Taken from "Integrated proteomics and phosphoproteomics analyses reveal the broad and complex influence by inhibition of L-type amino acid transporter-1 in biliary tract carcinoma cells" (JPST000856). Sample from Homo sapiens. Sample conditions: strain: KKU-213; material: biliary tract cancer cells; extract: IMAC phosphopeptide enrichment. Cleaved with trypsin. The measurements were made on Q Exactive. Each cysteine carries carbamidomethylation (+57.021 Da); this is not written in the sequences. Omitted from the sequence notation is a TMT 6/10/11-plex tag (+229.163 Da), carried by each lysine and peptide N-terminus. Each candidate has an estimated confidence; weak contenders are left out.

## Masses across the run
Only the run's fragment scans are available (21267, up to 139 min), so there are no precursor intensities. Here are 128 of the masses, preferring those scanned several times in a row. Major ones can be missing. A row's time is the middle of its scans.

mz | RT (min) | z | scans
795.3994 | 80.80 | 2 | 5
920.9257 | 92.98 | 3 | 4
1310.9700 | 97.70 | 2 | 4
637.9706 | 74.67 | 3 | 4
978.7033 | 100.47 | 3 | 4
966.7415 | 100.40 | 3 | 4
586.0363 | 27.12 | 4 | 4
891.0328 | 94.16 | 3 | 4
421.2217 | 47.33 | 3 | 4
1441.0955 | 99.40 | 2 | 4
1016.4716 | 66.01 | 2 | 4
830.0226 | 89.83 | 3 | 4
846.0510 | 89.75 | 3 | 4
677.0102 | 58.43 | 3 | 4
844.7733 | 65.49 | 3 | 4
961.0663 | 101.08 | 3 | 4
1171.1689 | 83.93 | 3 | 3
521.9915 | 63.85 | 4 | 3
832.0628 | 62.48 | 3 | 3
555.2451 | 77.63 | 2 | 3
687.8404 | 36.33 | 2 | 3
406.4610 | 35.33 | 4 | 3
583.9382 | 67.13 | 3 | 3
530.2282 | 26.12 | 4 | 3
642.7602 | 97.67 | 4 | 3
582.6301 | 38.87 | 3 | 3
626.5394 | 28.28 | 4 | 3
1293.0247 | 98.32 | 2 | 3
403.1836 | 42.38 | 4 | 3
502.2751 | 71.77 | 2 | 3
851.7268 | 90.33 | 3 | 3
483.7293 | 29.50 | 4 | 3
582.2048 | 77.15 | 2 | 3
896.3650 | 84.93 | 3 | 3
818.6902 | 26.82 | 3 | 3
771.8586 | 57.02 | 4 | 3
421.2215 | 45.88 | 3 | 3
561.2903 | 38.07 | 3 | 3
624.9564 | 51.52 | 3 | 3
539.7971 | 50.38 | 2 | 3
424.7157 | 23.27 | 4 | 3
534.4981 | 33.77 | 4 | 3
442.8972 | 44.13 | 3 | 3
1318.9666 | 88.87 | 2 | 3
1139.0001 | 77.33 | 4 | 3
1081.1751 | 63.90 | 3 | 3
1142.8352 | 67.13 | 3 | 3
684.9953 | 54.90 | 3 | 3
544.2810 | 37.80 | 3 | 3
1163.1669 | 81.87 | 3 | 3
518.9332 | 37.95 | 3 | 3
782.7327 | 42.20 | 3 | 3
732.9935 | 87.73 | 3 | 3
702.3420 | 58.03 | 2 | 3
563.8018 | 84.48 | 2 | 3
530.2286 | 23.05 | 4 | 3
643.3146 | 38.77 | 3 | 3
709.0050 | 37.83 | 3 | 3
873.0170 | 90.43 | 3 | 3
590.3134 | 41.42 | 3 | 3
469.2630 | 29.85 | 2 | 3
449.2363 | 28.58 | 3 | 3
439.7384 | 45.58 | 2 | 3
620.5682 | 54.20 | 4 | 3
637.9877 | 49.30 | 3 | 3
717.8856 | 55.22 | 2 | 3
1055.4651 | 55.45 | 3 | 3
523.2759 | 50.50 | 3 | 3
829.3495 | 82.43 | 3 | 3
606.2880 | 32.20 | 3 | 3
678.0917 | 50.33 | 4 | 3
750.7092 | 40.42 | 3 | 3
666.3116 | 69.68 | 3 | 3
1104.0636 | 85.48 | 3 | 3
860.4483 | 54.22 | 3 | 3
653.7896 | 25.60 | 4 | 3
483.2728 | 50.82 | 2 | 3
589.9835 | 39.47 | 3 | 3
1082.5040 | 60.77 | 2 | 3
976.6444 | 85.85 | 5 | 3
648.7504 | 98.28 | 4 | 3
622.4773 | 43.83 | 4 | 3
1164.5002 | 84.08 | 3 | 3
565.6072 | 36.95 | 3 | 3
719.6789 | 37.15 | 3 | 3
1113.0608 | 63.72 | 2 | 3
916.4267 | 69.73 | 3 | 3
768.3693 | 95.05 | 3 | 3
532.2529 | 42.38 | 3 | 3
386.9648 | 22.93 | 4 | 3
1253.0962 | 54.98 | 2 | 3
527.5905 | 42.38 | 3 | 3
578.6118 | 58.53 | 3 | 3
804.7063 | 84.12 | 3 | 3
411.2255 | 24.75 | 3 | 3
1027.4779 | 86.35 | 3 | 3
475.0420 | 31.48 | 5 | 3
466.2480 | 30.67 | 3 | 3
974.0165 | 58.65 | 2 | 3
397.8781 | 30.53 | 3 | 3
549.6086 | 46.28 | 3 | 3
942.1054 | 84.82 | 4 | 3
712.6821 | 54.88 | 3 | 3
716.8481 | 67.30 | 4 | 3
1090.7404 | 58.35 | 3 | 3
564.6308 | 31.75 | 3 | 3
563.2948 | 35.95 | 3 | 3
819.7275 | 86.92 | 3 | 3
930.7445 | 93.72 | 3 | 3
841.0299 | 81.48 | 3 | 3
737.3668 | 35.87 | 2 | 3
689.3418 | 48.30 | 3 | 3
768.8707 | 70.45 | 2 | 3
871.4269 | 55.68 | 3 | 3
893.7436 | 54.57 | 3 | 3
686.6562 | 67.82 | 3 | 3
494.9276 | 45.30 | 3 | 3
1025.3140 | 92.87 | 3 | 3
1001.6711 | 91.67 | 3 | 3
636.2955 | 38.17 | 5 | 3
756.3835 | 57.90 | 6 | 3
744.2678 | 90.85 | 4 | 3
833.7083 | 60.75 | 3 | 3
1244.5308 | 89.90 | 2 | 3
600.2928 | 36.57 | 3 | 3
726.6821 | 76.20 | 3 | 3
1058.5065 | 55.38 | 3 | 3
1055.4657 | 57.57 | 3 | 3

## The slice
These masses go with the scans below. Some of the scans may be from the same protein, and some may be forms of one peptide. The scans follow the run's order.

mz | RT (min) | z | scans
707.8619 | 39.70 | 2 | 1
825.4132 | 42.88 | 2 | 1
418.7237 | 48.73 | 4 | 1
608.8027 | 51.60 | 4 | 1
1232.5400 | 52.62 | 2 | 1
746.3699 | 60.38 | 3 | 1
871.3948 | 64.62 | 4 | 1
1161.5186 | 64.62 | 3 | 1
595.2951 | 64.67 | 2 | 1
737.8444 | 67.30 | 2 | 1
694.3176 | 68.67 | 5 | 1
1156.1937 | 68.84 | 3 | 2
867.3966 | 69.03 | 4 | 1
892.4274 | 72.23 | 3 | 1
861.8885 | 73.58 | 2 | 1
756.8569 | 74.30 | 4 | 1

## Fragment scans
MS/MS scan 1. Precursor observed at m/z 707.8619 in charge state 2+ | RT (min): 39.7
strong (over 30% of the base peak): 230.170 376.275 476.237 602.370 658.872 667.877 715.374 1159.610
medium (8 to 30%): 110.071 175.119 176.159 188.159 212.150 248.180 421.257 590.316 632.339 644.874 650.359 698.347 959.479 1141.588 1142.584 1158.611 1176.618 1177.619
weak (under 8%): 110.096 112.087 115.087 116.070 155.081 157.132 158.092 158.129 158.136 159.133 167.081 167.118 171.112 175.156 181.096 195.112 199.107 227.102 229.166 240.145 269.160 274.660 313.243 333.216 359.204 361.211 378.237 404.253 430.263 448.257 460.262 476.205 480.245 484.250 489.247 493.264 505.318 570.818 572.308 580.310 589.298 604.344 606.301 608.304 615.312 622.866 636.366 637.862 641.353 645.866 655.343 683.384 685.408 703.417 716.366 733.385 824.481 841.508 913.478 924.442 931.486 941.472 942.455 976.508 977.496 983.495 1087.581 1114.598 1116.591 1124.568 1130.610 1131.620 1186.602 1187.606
Fragment ions:
- y1 +K, 376.28
- y2 +E, 505.32
- y3 +P, 602.37
- b1 +M, 361.21
- b2 +D, 476.24
- b3 +R, 632.34
- y4-H3PO4, 685.41
- y5-H3PO4, 841.51
- y5-H3PO4^2, 421.26
- b3-NH3, 615.31
- b4-H3PO4, 715.37
- b6-H3PO4, 941.47
- a1, 333.22
- a3, 604.34
- p-H3PO4^2, 658.87
- imm. R-NH3, 112.09
- tag ion, 230.17
Shortlist:
1. MDRT[Phospho]PEK 0.99

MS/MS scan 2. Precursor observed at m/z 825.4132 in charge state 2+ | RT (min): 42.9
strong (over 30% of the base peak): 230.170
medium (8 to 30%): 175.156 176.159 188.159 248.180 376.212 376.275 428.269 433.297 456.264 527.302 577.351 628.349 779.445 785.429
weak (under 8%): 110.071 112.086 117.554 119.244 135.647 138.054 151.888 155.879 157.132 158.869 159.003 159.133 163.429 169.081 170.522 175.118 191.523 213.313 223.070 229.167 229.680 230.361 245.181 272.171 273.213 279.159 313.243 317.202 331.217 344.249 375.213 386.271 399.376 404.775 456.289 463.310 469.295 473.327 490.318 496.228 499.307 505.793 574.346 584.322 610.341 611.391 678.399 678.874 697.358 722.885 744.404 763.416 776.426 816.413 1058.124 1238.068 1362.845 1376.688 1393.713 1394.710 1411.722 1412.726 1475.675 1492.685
Fragment ions:
- y1 +K, 376.28
- y2 +G, 433.30
- y3 +G, 490.32
- y4 +S, 577.35
- y5 +T, 678.40
- y6 +T, 779.45
- b2 +PE, 456.26
- b3 +A, 527.30
- b4 +T, 628.35
- b4-H2O, 610.34
- a2, 428.27
- a3, 499.31
- p-H3PO4^2, 776.43
- p-H2O^2, 816.41
- tag ion, 230.17
Shortlist:
1. PEATY[Phospho]TTSGGK 0.95

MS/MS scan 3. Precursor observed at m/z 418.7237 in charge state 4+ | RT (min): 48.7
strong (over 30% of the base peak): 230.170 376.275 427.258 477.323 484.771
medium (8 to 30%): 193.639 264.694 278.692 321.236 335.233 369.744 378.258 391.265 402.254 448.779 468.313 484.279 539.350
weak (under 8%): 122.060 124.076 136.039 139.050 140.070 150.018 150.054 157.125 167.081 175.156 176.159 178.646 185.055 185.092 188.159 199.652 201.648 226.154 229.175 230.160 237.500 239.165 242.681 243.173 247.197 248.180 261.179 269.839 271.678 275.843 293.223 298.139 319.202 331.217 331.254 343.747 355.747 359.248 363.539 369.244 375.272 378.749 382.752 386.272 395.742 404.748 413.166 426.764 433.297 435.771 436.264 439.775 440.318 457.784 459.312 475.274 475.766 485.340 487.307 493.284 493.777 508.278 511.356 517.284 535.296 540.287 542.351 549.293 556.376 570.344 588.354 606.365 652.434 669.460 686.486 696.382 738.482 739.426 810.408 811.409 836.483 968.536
Fragment ions:
- y1 +K, 376.28
- y2 +T, 477.32
- y2^2, 239.17
- y3 +E, 606.37
- b1 +R, 386.27
- b1^2, 193.64
- b2 +V, 485.34
- b2^2, 243.17
- b3 +A, 556.38
- b3^2, 278.69
- b4 +L, 669.46
- b4^2, 335.23
- y1-NH3, 359.25
- y2-H2O, 459.31
- y2-H2O^2, 230.16
- y3-H2O, 588.35
- b2-NH3, 468.31
- b3-NH3, 539.35
- b4-NH3, 652.43
- b5-H3PO4, 738.48
- b5-H3PO4^2, 369.74
- b6-H3PO4^2, 427.26
- b7-H3PO4, 968.54
- b7-H3PO4^2, 484.77
- b8-H3PO4^2, 549.29
- tag ion, 230.17
Shortlist:
1. RVALS[Phospho]DDETK 0.99

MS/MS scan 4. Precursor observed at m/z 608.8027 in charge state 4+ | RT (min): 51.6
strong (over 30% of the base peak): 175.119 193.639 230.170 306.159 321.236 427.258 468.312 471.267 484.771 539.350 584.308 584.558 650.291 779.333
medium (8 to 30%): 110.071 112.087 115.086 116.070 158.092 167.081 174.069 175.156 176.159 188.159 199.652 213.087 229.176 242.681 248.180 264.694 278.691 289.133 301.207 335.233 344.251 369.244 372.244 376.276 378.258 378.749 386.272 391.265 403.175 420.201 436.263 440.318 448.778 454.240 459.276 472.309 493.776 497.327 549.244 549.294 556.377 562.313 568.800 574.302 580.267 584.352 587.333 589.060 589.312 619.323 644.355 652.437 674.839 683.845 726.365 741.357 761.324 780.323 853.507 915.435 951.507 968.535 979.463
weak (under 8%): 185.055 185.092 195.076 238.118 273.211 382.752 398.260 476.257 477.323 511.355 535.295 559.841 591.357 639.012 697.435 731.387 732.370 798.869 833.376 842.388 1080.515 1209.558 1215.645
Against scan 3, the neutral mass is about 760.32 Da heavier. The peaks in common include that scan's b1, b1^2, b3, b3^2 and b4^2. Moved by the same mass, divided by the ion's charge: that scan's y2^2 to 619.32 (y8^2 here).
Fragment ions:
- y1 +R, 175.12
- y2 +M, 306.16
- y3 +N, 420.20
- y4 +E, 549.24
- y5 +T, 650.29
- y6 +E, 779.33
- y7^2 +K, 568.80
- y8^2 +T, 619.32
- y9^2 +E, 683.85
- y10^2 +D, 741.36
- y11^2 +D, 798.87
- b1 +R, 386.27
- b1^2, 193.64
- b3 +VA, 556.38
- b3^2, 278.69
- b4^2 +L, 335.23
- y1-NH3, 158.09
- y2-NH3, 289.13
- y3-NH3, 403.18
- y6-H2O, 761.32
- y9-H2O^2, 674.84
- y12-H3PO4^2, 833.38
- b2-NH3, 468.31
- b3-NH3, 539.35
- b4-NH3, 652.44
- b6-H3PO4, 853.51
- b6-H3PO4^2, 427.26
- b7-H3PO4, 968.54
- b7-H3PO4^2, 484.77
- b8-H3PO4^2, 549.29
- p-H3PO4^4, 584.31
- imm. R-NH3, 112.09
- tag ion, 230.17
- p-H3PO4^4+i, 584.56
Shortlist:
1. RVALS[Phospho]DDETKETENMR 0.99

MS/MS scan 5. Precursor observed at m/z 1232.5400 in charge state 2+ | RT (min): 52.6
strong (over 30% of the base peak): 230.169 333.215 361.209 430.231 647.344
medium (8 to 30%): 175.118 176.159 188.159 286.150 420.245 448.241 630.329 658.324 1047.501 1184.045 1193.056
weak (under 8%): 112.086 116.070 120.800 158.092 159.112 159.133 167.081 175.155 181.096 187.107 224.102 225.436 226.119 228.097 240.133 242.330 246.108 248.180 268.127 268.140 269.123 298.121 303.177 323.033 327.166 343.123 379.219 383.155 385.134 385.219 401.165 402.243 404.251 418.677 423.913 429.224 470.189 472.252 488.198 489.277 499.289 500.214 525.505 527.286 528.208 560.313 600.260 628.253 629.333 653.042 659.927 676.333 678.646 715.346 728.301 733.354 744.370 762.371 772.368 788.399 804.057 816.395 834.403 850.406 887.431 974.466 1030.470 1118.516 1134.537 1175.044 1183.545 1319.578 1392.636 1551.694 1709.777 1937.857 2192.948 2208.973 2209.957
Fragment ions:
- y1 +R, 175.12
- y2 +Q, 303.18
- y3 +V, 402.24
- y4 +S, 489.28
- y5 +A, 560.31
- y6 +S, 647.34
- y7 +D, 762.37
- y10 +PTS, 1047.50
- y11 +S, 1134.54
- y14 +GSN, 1392.64
- b1 +M, 361.21
- b2 +S, 448.24
- b4 +PM, 676.33
- b5 +G, 733.35
- b6 +T, 834.40
- y1-NH3, 158.09
- y2-NH3, 286.15
- y3-NH3, 385.22
- y4-NH3, 472.25
- y6-H2O, 629.33
- y10-NH3, 1030.47
- b2-H2O, 430.23
- b3-H2O, 527.29
- b4-H2O, 658.32
- b5-H2O, 715.35
- b6-H2O, 816.40
- b7-H2O, 887.43
- b8-H3PO4, 974.47
- b10-H3PO4, 1118.52
- b12-H3PO4, 1319.58
- a1, 333.22
- a2, 420.25
- p-H3PO4^2, 1183.55
- internal-SV-CO, 159.11
- internal-SV, 187.11
- internal-SAS-H2O, 228.10
- internal-SAS, 246.11
- internal-PTSD, 401.17
- internal-PTSDS, 488.20
- imm. R-NH3, 112.09
- tag ion, 230.17
Shortlist:
1. MSPMGTAS[Phospho]GSNSPTSDSASVQR 0.75
2. MS[Phospho]PMGTASGSNSPTSDSASVQR 0.15
3. MSPMGT[Phospho]ASGSNSPTSDSASVQR 0.05
The site of the modification is ambiguous.

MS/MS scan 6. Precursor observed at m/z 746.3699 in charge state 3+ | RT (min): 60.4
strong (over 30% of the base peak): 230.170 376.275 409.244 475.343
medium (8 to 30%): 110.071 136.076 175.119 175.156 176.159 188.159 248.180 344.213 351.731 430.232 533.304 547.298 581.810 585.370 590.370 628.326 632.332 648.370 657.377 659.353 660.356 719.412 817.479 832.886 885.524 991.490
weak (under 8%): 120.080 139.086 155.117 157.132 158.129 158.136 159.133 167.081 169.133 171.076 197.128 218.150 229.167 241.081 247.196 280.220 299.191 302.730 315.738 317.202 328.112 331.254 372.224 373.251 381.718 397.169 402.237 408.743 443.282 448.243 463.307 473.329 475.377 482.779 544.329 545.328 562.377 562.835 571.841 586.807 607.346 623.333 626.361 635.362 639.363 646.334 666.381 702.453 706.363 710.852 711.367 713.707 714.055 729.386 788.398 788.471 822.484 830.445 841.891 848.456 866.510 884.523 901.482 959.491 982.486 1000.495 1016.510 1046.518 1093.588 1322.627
Fragment ions:
- y1 +K, 376.28
- y2 +V, 475.34
- y3 +D, 590.37
- y4 +E, 719.41
- y5 +E, 848.46
- b2 +KD, 702.45
- b2^2, 351.73
- b3 +D, 817.48
- b3^2, 409.24
- b4^2 +F, 482.78
- b5 +E, 1093.59
- b5^2, 547.30
- y5-H2O, 830.45
- y6-H2O, 959.49
- y7-H3PO4, 1046.52
- y9-H3PO4, 1322.63
- b6-H3PO4^2, 581.81
- b7-H3PO4^2, 646.33
- b8-H3PO4^2, 710.85
- b10-H3PO4^2, 832.89
- p-H3PO4^3, 713.71
- imm. F, 120.08
- tag ion, 230.17
Shortlist:
1. KDDFES[Phospho]EEEDVK 0.99

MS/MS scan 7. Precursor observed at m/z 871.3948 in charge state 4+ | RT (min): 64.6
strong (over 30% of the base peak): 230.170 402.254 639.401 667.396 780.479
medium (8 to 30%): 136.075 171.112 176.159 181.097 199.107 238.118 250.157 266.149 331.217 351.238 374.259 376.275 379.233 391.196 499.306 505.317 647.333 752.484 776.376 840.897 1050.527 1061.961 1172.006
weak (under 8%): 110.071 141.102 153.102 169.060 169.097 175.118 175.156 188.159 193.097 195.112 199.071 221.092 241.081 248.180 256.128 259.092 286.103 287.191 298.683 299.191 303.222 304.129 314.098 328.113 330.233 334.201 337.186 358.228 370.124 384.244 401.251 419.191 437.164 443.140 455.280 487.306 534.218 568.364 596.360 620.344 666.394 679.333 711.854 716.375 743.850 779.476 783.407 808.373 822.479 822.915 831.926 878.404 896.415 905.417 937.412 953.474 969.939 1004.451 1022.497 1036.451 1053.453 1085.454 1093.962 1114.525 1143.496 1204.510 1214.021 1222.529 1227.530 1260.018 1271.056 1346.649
Fragment ions:
- y1 +K, 376.28
- y2 +E, 505.32
- y3 +D, 620.34
- y4 +Y, 783.41
- y7 +PM[Oxidation]S, 1114.53
- y9^2 +SR, 679.33
- y10^2 +E, 743.85
- y11^2 +E, 808.37
- y13^2 +EE, 937.41
- b1 +T, 331.22
- b2 +A, 402.25
- b3 +P, 499.31
- b4 +P, 596.36
- b5 +A, 667.40
- b6 +L, 780.48
- y2-H2O, 487.31
- y6-CH4SO, 953.47
- y7-CH4SO, 1050.53
- y9-CH4SO^2, 647.33
- y10-CH4SO^2, 711.85
- y11-CH4SO^2, 776.38
- y13-CH4SO^2, 905.42
- y15-H3PO4^2, 1036.45
- y16-H3PO4^2, 1093.96
- b2-H2O, 384.24
- a1, 303.22
- a2, 374.26
- a4, 568.36
- a5, 639.40
- a6, 752.48
- internal-AP-CO, 141.10
- internal-AP, 169.10
- internal-PT-CO, 171.11
- internal-PT-H2O, 181.10
- internal-GY-CO, 193.10
- internal-PP, 195.11
- internal-PT, 199.11
- internal-GY, 221.09
- internal-PTG-H2O, 238.12
- internal-EE-H2O, 241.08
- internal-PTG, 256.13
- internal-EE, 259.09
- internal-APP, 266.15
- internal-APPA, 337.19
- internal-PPAL, 379.23
- internal-PTGY, 419.19
- internal-TGYD, 437.16
- internal-PTGYD, 534.22
- imm. Y, 136.08
- tag ion, 230.17
Shortlist:
1. TAPPALPTGYDS[Phospho]EEEEESRPM[Oxidation]SYDEK 0.90

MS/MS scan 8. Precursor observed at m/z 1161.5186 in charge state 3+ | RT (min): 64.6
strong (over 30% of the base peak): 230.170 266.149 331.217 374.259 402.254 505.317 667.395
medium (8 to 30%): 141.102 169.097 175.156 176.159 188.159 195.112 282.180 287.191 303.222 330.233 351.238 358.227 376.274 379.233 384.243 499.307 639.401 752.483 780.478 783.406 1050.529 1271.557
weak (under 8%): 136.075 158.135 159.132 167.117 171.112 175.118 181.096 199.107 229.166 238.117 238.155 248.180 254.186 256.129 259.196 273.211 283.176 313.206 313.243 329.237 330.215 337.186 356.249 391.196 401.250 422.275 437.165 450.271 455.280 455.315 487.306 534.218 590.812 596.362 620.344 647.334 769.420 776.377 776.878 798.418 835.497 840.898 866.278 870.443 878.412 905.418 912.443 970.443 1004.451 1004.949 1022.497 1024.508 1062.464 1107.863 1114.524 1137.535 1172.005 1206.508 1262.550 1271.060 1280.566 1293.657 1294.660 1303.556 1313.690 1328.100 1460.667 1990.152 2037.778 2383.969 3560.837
Fragment ions:
- y1 +K, 376.27
- y2 +E, 505.32
- y3 +D, 620.34
- y4 +Y, 783.41
- y5 +S, 870.44
- y7 +PM[Oxidation], 1114.52
- b1 +T, 331.22
- b2 +A, 402.25
- b3 +P, 499.31
- b4 +P, 596.36
- b5 +A, 667.40
- b6 +L, 780.48
- b11, 1313.69
- y2-H2O, 487.31
- y7-CH4SO, 1050.53
- y17-CH4SO, 2383.97
- b2-H2O, 384.24
- a1, 303.22
- a2, 374.26
- a5, 639.40
- a6, 752.48
- internal-AP-CO, 141.10
- internal-PP-CO, 167.12
- internal-AP, 169.10
- internal-PT-CO, 171.11
- internal-PT-H2O, 181.10
- internal-PP, 195.11
- internal-PT, 199.11
- internal-PTG-H2O, 238.12
- internal-PTG, 256.13
- internal-APP, 266.15
- internal-PAL, 282.18
- internal-APPA, 337.19
- internal-PPAL, 379.23
- internal-TGYD, 437.17
- internal-PTGYD, 534.22
- imm. Y, 136.08
- tag ion, 230.17
Shortlist:
1. TAPPALPTGYDSEEEEES[Phospho]RPM[Oxidation]SYDEK 0.40
2. TAPPALPTGYDS[Phospho]EEEEESRPM[Oxidation]SYDEK 0.40
3. TAPPALPT[Phospho]GYDSEEEEESRPM[Oxidation]SYDEK 0.05
The site of the modification is ambiguous.

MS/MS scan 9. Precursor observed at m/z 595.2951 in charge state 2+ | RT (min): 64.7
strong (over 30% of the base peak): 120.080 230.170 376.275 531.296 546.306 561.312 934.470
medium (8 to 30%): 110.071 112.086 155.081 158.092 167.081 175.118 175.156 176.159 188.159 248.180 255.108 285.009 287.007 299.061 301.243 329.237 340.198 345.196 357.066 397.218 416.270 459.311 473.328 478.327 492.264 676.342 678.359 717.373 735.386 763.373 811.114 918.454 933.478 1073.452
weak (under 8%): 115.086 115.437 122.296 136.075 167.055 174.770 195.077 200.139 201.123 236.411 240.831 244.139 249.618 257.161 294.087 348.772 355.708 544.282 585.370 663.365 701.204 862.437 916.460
Fragment ions:
- y1 +R, 175.12
- b1 +V, 329.24
- b2 +S, 416.27
- b3 +D, 531.30
- b4 +F, 678.36
- b5 +G, 735.39
- y1-NH3, 158.09
- y2-H3PO4, 244.14
- y5-H3PO4, 561.31
- y6-H3PO4, 676.34
- y7-H3PO4, 763.37
- b5-H2O, 717.37
- a1, 301.24
- p-H3PO4^2, 546.31
- imm. R-NH3, 112.09
- imm. F, 120.08
- tag ion, 230.17
Shortlist:
1. VSDFGLS[Phospho]R 0.99

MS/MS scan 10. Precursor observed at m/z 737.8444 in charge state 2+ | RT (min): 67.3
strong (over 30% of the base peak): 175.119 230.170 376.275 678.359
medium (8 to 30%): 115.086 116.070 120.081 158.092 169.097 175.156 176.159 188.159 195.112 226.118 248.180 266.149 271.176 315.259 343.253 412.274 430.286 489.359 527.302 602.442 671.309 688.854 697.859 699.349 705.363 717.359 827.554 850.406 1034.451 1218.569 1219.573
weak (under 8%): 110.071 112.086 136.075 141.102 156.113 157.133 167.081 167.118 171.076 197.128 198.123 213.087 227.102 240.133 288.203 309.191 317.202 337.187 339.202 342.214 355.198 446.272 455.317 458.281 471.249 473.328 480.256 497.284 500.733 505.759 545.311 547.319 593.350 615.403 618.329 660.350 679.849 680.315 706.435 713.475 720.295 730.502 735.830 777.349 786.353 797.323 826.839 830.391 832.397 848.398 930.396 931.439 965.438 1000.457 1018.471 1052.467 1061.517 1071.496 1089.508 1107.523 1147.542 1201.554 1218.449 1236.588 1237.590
Fragment ions:
- y1 +R, 175.12
- y2 +L, 288.20
- y4 +SA, 446.27
- y5 +T, 547.32
- y6 +M, 678.36
- y8 +GD, 850.41
- y9 +D, 965.44
- b1 +L, 343.25
- b5, 797.32
- y1-NH3, 158.09
- y2-NH3, 271.18
- y3-NH3, 342.21
- y6-H2O, 660.35
- y8-H2O, 832.40
- y10-H3PO4, 1034.45
- b2-H3PO4, 412.27
- b3-H3PO4, 527.30
- b5-H3PO4, 699.35
- b6-H3PO4, 830.39
- b7-H3PO4, 931.44
- b8-H3PO4, 1018.47
- b9-H3PO4, 1089.51
- a1, 315.26
- p-H3PO4^2, 688.85
- imm. R-NH3, 112.09
- tag ion, 230.17
Shortlist:
1. LS[Phospho]DGDMTSALR 0.99

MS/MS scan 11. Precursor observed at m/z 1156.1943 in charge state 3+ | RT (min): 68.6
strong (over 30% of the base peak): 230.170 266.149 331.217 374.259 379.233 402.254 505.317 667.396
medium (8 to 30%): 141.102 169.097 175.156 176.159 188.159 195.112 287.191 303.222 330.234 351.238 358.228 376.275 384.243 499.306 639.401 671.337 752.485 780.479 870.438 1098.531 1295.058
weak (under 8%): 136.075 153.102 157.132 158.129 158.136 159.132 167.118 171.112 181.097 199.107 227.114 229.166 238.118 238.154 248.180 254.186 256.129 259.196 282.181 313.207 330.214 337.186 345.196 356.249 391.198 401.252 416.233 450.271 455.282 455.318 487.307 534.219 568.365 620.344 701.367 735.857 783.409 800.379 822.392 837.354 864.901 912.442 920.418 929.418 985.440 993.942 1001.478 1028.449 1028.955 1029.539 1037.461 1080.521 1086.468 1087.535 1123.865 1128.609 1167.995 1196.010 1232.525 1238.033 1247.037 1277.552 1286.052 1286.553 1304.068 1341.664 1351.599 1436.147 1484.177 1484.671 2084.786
Compared with scan 7, the neutral mass is about 15.99 Da lighter. Shared peaks include that scan's b2, b3, b5, b6, y1, y2, y3 and y4. Shifted by that mass, divided by the ion's charge: scan 7's y7 to 1098.53, y9^2 to 671.34, y10^2 to 735.86, y11^2 to 800.38, y13^2 to 929.42.
Fragment ions:
- y1 +K, 376.28
- y2 +E, 505.32
- y3 +D, 620.34
- y4 +Y, 783.41
- y5 +S, 870.44
- y6 +M, 1001.48
- y7 +P, 1098.53
- y9 +SR, 1341.66
- y9^2, 671.34
- y10^2 +E, 735.86
- y11^2 +E, 800.38
- y12^2 +E, 864.90
- y13^2 +E, 929.42
- y14^2 +E, 993.94
- b1 +T, 331.22
- b2 +A, 402.25
- b3 +P, 499.31
- b5 +PA, 667.40
- b6 +L, 780.48
- y2-H2O, 487.31
- y7-H2O, 1080.52
- y13-H2O^2, 920.42
- y15-H3PO4^2, 1028.45
- y18-H3PO4^2, 1196.01
- y20-H3PO4^2, 1295.06
- y21-H3PO4^2, 1351.60
- y24-H3PO4^2, 1484.18
- b2-H2O, 384.24
- a1, 303.22
- a2, 374.26
- a5, 639.40
- a6, 752.49
- internal-AP-CO, 141.10
- internal-PP-CO, 167.12
- internal-AP, 169.10
- internal-PT-CO, 171.11
- internal-PT-H2O, 181.10
- internal-PP, 195.11
- internal-PT, 199.11
- internal-PTG-H2O, 238.12
- internal-PTG, 256.13
- internal-APP, 266.15
- internal-PAL, 282.18
- internal-APPA, 337.19
- internal-PPAL, 379.23
- internal-PTGYD, 534.22
- imm. Y, 136.08
- tag ion, 230.17
- y15-H3PO4^2+i, 1028.96
- y24-H3PO4^2+i, 1484.67
Shortlist:
1. TAPPALPTGYDS[Phospho]EEEEESRPMSYDEK 0.70
2. TAPPALPT[Phospho]GYDSEEEEESRPMSYDEK 0.30
The site of the modification is ambiguous.

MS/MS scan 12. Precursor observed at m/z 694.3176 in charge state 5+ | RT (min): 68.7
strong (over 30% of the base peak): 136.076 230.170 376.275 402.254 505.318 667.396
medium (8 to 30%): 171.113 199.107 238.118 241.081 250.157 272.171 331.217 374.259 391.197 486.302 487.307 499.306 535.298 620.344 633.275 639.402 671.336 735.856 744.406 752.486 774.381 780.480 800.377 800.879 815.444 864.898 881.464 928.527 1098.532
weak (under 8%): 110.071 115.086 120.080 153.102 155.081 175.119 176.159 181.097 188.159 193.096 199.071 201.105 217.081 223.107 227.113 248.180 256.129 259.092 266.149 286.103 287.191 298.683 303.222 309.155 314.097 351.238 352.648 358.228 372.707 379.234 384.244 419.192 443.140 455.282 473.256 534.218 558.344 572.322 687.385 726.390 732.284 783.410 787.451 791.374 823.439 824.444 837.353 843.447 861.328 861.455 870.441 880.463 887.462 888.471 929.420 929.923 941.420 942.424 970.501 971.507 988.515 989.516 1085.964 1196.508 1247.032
Fragment ions:
- y1 +K, 376.28
- y2 +E, 505.32
- y3 +D, 620.34
- y4 +Y, 783.41
- y5 +S, 870.44
- y7 +PM, 1098.53
- y9^2 +SR, 671.34
- y10^2 +E, 735.86
- y11^2 +E, 800.38
- y12^2 +E, 864.90
- y13^2 +E, 929.42
- b1 +T, 331.22
- b2 +A, 402.25
- b3 +P, 499.31
- b5 +PA, 667.40
- b6 +L, 780.48
- y2-H2O, 487.31
- y11-H2O^2, 791.37
- y16-H3PO4^2, 1085.96
- b2-H2O, 384.24
- a1, 303.22
- a2, 374.26
- a5, 639.40
- a6, 752.49
- internal-PT-CO, 171.11
- internal-PT-H2O, 181.10
- internal-ES-H2O, 199.07
- internal-PT, 199.11
- internal-ES, 217.08
- internal-PTG-H2O, 238.12
- internal-EE-H2O, 241.08
- internal-PTG, 256.13
- internal-EE, 259.09
- internal-APP, 266.15
- internal-PPAL, 379.23
- internal-PTGY, 419.19
- internal-PTGYD, 534.22
- imm. Y, 136.08
- tag ion, 230.17
- y11^2+i, 800.88
- y13^2+i, 929.92
Shortlist:
1. TAPPALPTGYDS[Phospho]EEEEESRPMSYDEK selected as M+1 0.65
2. TAPPALPT[Phospho]GYDSEEEEESRPMSYDEK selected as M+1 0.20
3. TAPPALPTGY[Phospho]DSEEEEESRPMSYDEK selected as M+1 0.15
The site of the modification is ambiguous.

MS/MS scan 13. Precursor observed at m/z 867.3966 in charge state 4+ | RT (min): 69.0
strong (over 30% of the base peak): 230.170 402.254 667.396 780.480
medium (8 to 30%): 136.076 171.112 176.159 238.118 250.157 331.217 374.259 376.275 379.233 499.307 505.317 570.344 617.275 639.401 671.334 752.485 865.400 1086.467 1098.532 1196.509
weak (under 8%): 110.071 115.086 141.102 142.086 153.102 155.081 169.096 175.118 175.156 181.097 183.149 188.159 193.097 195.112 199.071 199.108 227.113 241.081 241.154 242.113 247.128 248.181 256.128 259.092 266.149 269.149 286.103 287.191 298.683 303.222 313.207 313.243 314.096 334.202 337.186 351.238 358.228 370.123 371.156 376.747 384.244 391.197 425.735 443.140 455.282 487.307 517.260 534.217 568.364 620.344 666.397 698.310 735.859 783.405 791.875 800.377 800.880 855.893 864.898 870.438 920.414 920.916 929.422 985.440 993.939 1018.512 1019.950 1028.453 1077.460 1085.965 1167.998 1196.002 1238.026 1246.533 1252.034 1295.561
Compared with scan 7, the neutral mass is about 15.99 Da lighter. Recurring here: scan 7's b2, b3, b5, b6, y1, y2, y3 and y4. Moved by the same mass, divided by the ion's charge: scan 7's y7 to 1098.53, y9^2 to 671.33, y10^2 to 735.86, y11^2 to 800.38, y13^2 to 929.42.
Fragment ions:
- y1 +K, 376.28
- y2 +E, 505.32
- y3 +D, 620.34
- y4 +Y, 783.41
- y5 +S, 870.44
- y7 +PM, 1098.53
- y9^2 +SR, 671.33
- y10^2 +E, 735.86
- y11^2 +E, 800.38
- y12^2 +E, 864.90
- y13^2 +E, 929.42
- y14^2 +E, 993.94
- b1 +T, 331.22
- b2 +A, 402.25
- b3 +P, 499.31
- b5 +PA, 667.40
- b6 +L, 780.48
- y2-H2O, 487.31
- y12-H2O^2, 855.89
- y13-H2O^2, 920.41
- y15-H3PO4^2, 1028.45
- y16-H3PO4^2, 1085.97
- y18-H3PO4^2, 1196.00
- y19-H3PO4^2, 1246.53
- b2-H2O, 384.24
- a1, 303.22
- a2, 374.26
- a5, 639.40
- a6, 752.49
- internal-AP-CO, 141.10
- internal-AP, 169.10
- internal-PT-CO, 171.11
- internal-PT-H2O, 181.10
- internal-PP, 195.11
- internal-PT, 199.11
- internal-PTG-H2O, 238.12
- internal-EE-H2O, 241.08
- internal-PTG, 256.13
- internal-EE, 259.09
- internal-APP, 266.15
- internal-APPA, 337.19
- internal-PPAL, 379.23
- internal-PTGYD, 534.22
- imm. Y, 136.08
- tag ion, 230.17
- y11^2+i, 800.88
- y12^2+i, 865.40
- y13-H2O^2+i, 920.92
- y16-H3PO4^2+i, 1086.47
- y18-H3PO4^2+i, 1196.51
Shortlist:
1. TAPPALPTGYDS[Phospho]EEEEESRPMSYDEK 0.95

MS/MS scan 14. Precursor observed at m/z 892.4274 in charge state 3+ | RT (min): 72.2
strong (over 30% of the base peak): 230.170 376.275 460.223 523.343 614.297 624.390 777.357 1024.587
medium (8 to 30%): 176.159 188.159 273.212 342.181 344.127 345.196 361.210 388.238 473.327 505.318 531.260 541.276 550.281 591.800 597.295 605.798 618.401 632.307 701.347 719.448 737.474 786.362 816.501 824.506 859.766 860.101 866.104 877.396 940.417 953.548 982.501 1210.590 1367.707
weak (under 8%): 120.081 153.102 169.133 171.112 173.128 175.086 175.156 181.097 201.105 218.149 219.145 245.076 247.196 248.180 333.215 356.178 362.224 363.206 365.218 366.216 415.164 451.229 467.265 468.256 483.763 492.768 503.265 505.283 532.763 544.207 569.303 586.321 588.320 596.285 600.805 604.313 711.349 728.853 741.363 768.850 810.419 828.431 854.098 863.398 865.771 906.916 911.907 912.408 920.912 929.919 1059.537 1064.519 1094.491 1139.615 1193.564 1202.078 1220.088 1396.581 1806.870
Fragment ions:
- y1 +K, 376.28
- y2 +F, 523.34
- y3 +T, 624.39
- y4 +I, 737.47
- y5 +S, 824.51
- y6 +E, 953.55
- y7 +A, 1024.59
- y8 +D, 1139.62
- y10 +PM, 1367.71
- y15^2, 982.50
- b1 +D, 345.20
- b2 +D, 460.22
- b3 +A, 531.26
- y17-H3PO4^2, 1059.54
- b4-H3PO4, 614.30
- b5-H3PO4, 711.35
- b6-H3PO4, 810.42
- b7-H3PO4^2, 483.76
- b8-H3PO4^2, 541.28
- b9-H3PO4, 1210.59
- b9-H3PO4^2, 605.80
- b12-H3PO4^2, 777.36
- b14-H3PO4^2, 877.40
- b15-H3PO4^2, 920.91
- a3, 503.27
- p-H3PO4^3, 859.77
- internal-DE, 245.08
- internal-PMD, 344.13
- internal-PMDA, 415.16
- internal-PVRD, 468.26
- internal-PMDAE, 544.21
- internal-PVRDE, 597.30
- imm. F, 120.08
- tag ion, 230.17
- p-H3PO4^3+i, 860.10
Shortlist:
1. DDAT[Phospho]PVRDEPMDAESITFK 0.99

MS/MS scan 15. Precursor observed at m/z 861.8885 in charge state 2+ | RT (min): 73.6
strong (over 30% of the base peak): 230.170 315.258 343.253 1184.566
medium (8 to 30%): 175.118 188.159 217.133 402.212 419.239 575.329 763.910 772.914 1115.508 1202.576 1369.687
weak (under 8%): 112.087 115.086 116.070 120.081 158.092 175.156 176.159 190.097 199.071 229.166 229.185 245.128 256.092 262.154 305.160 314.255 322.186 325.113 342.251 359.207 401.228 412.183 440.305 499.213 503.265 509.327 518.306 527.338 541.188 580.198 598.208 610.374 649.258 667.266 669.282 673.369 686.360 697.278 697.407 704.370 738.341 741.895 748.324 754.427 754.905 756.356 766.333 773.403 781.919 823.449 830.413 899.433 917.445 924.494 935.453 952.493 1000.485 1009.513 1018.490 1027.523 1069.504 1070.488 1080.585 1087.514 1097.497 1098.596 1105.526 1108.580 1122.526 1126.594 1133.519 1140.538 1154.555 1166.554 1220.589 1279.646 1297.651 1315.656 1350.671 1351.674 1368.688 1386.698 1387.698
Fragment ions:
- y1 +R, 175.12
- y2 +F, 322.19
- y3 +P, 419.24
- y4 +V, 518.31
- y5 +G, 575.33
- y6 +E, 704.37
- b1 +L, 343.25
- b2 +P, 440.31
- y1-NH3, 158.09
- y2-NH3, 305.16
- y3-H2O, 401.23
- y3-NH3, 402.21
- y6-H2O, 686.36
- y8-H3PO4, 830.41
- y9-H3PO4, 917.45
- y9-H2O^2, 499.21
- y10-H3PO4, 1018.49
- b3-H3PO4, 509.33
- b4-H3PO4, 610.37
- b5-H3PO4, 697.41
- b6-H3PO4, 754.43
- a1, 315.26
- imm. R-NH3, 112.09
- imm. F, 120.08
- tag ion, 230.17
Shortlist:
1. LPS[Phospho]TSGS[Phospho]EGVPFR 0.90
2. LPST[Phospho]SGS[Phospho]EGVPFR 0.05
The site of the modification is ambiguous.

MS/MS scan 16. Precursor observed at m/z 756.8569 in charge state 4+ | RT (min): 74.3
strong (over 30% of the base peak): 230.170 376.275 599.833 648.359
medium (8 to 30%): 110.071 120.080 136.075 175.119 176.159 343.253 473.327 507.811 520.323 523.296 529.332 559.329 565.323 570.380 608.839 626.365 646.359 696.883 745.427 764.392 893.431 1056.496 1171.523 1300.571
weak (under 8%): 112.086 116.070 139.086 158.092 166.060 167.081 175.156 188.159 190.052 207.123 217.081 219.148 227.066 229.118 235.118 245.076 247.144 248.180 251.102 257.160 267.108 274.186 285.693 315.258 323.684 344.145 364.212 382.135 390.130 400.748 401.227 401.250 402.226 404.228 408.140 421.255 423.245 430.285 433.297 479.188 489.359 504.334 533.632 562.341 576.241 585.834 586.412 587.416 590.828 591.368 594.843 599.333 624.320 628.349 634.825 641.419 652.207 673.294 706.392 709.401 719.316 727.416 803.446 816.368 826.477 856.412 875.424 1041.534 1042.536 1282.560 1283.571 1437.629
Fragment ions:
- y1 +R, 175.12
- y2 +V, 274.19
- y3 +F, 421.26
- y4 +V, 520.32
- y6 +DE, 764.39
- y7 +E, 893.43
- y8 +Y, 1056.50
- y9 +D, 1171.52
- y10 +E, 1300.57
- y11 +H, 1437.63
- y11^2, 719.32
- y13^2 +PP, 816.37
- b1 +I, 343.25
- b2 +S, 430.29
- b3 +E, 559.33
- b4 +S, 646.36
- b5 +V, 745.43
- b7^2 +LR, 507.81
- b8^2 +D, 565.32
- y1-NH3, 158.09
- y2-NH3, 257.16
- y3-NH3, 404.23
- y7-H2O, 875.42
- y10-H2O, 1282.56
- b4-H2O, 628.35
- b5-H2O, 727.42
- b9-H3PO4^2, 599.83
- b10-H3PO4^2, 648.36
- b11-H3PO4^2, 696.88
- a1, 315.26
- internal-PH-CO, 207.12
- internal-SE, 217.08
- internal-VF-CO, 219.15
- internal-ED-H2O, 227.07
- internal-EV, 229.12
- internal-PH, 235.12
- internal-ED, 245.08
- internal-VF, 247.14
- internal-HE, 267.11
- internal-DEV, 344.15
- internal-HED, 382.14
- internal-EDY-H2O, 390.13
- internal-EDY, 408.14
- internal-PHED, 479.19
- internal-PPHED, 576.24
- internal-PPPHED, 673.29
- imm. H, 110.07
- imm. R-NH3, 112.09
- imm. F, 120.08
- imm. Y, 136.08
- tag ion, 230.17
- y10-H2O+i, 1283.57
Shortlist:
1. ISESVLRDS[Phospho]PPPHEDYEDEVFVR 0.99

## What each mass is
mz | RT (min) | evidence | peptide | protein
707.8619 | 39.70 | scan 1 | MDRT[Phospho]PEK | RBBP6 (or a close relative)
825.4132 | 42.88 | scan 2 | PEATY[Phospho]TTSGGK | EPHA2
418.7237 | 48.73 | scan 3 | RVALS[Phospho]DDETK | POLD3
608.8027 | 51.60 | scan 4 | RVALS[Phospho]DDETKETENMR | POLD3
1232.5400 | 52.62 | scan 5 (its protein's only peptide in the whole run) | MSPMGTAS[Phospho]GSNSPTSDSASVQR (site uncertain) | ZFAND5 (rests on one peptide)
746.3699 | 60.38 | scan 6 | KDDFES[Phospho]EEEDVK | RBBP6
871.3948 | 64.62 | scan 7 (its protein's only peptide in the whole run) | TAPPALPTGYDS[Phospho]EEEEESRPM[Oxidation]SYDEK | BRD2 (rests on one peptide)
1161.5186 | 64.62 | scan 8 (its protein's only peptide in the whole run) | TAPPALPTGYDSEEEEES[Phospho]RPM[Oxidation]SYDEK (site uncertain) | BRD2 (rests on one peptide)
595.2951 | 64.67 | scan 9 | VSDFGLS[Phospho]R | EPHA2 (or a close relative)
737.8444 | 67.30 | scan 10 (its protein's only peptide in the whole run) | LS[Phospho]DGDMTSALR | ATRIP (rests on one peptide)
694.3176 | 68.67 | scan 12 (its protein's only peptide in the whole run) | TAPPALPTGYDS[Phospho]EEEEESRPMSYDEK selected as M+1 (site uncertain) | BRD2 (rests on one peptide)
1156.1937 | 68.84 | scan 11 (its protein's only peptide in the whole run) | TAPPALPTGYDS[Phospho]EEEEESRPMSYDEK (site uncertain) | BRD2 (rests on one peptide)
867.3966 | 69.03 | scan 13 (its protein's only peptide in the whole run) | TAPPALPTGYDS[Phospho]EEEEESRPMSYDEK | BRD2 (rests on one peptide)
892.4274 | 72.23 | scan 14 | DDAT[Phospho]PVRDEPMDAESITFK | RBBP6
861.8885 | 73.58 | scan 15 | LPS[Phospho]TSGS[Phospho]EGVPFR (site uncertain) | EPHA2
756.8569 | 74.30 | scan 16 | ISESVLRDS[Phospho]PPPHEDYEDEVFVR | SHROOM3

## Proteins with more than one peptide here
- Scans 1, 6 and 14: 3 peptides of E3 ubiquitin-protein ligase RBBP6 (RBBP6, Q7Z6E9). These scans cover residues 981-999, 1191-1197 and 1323-1334 of its 1792 residues. 1 of the peptides could also come from a close relative.
- Scans 2, 9 and 15: 3 peptides of Ephrin type-A receptor 2 (EPHA2, P29317). These scans cover residues 755-762, 768-778 and 895-907 of its 976 residues. 1 of the peptides could also come from a close relative.
- Scans 3 and 4: 2 peptides of DNA polymerase delta subunit 3 (POLD3, Q15054). These scans cover residues 303-318 of its 466 residues.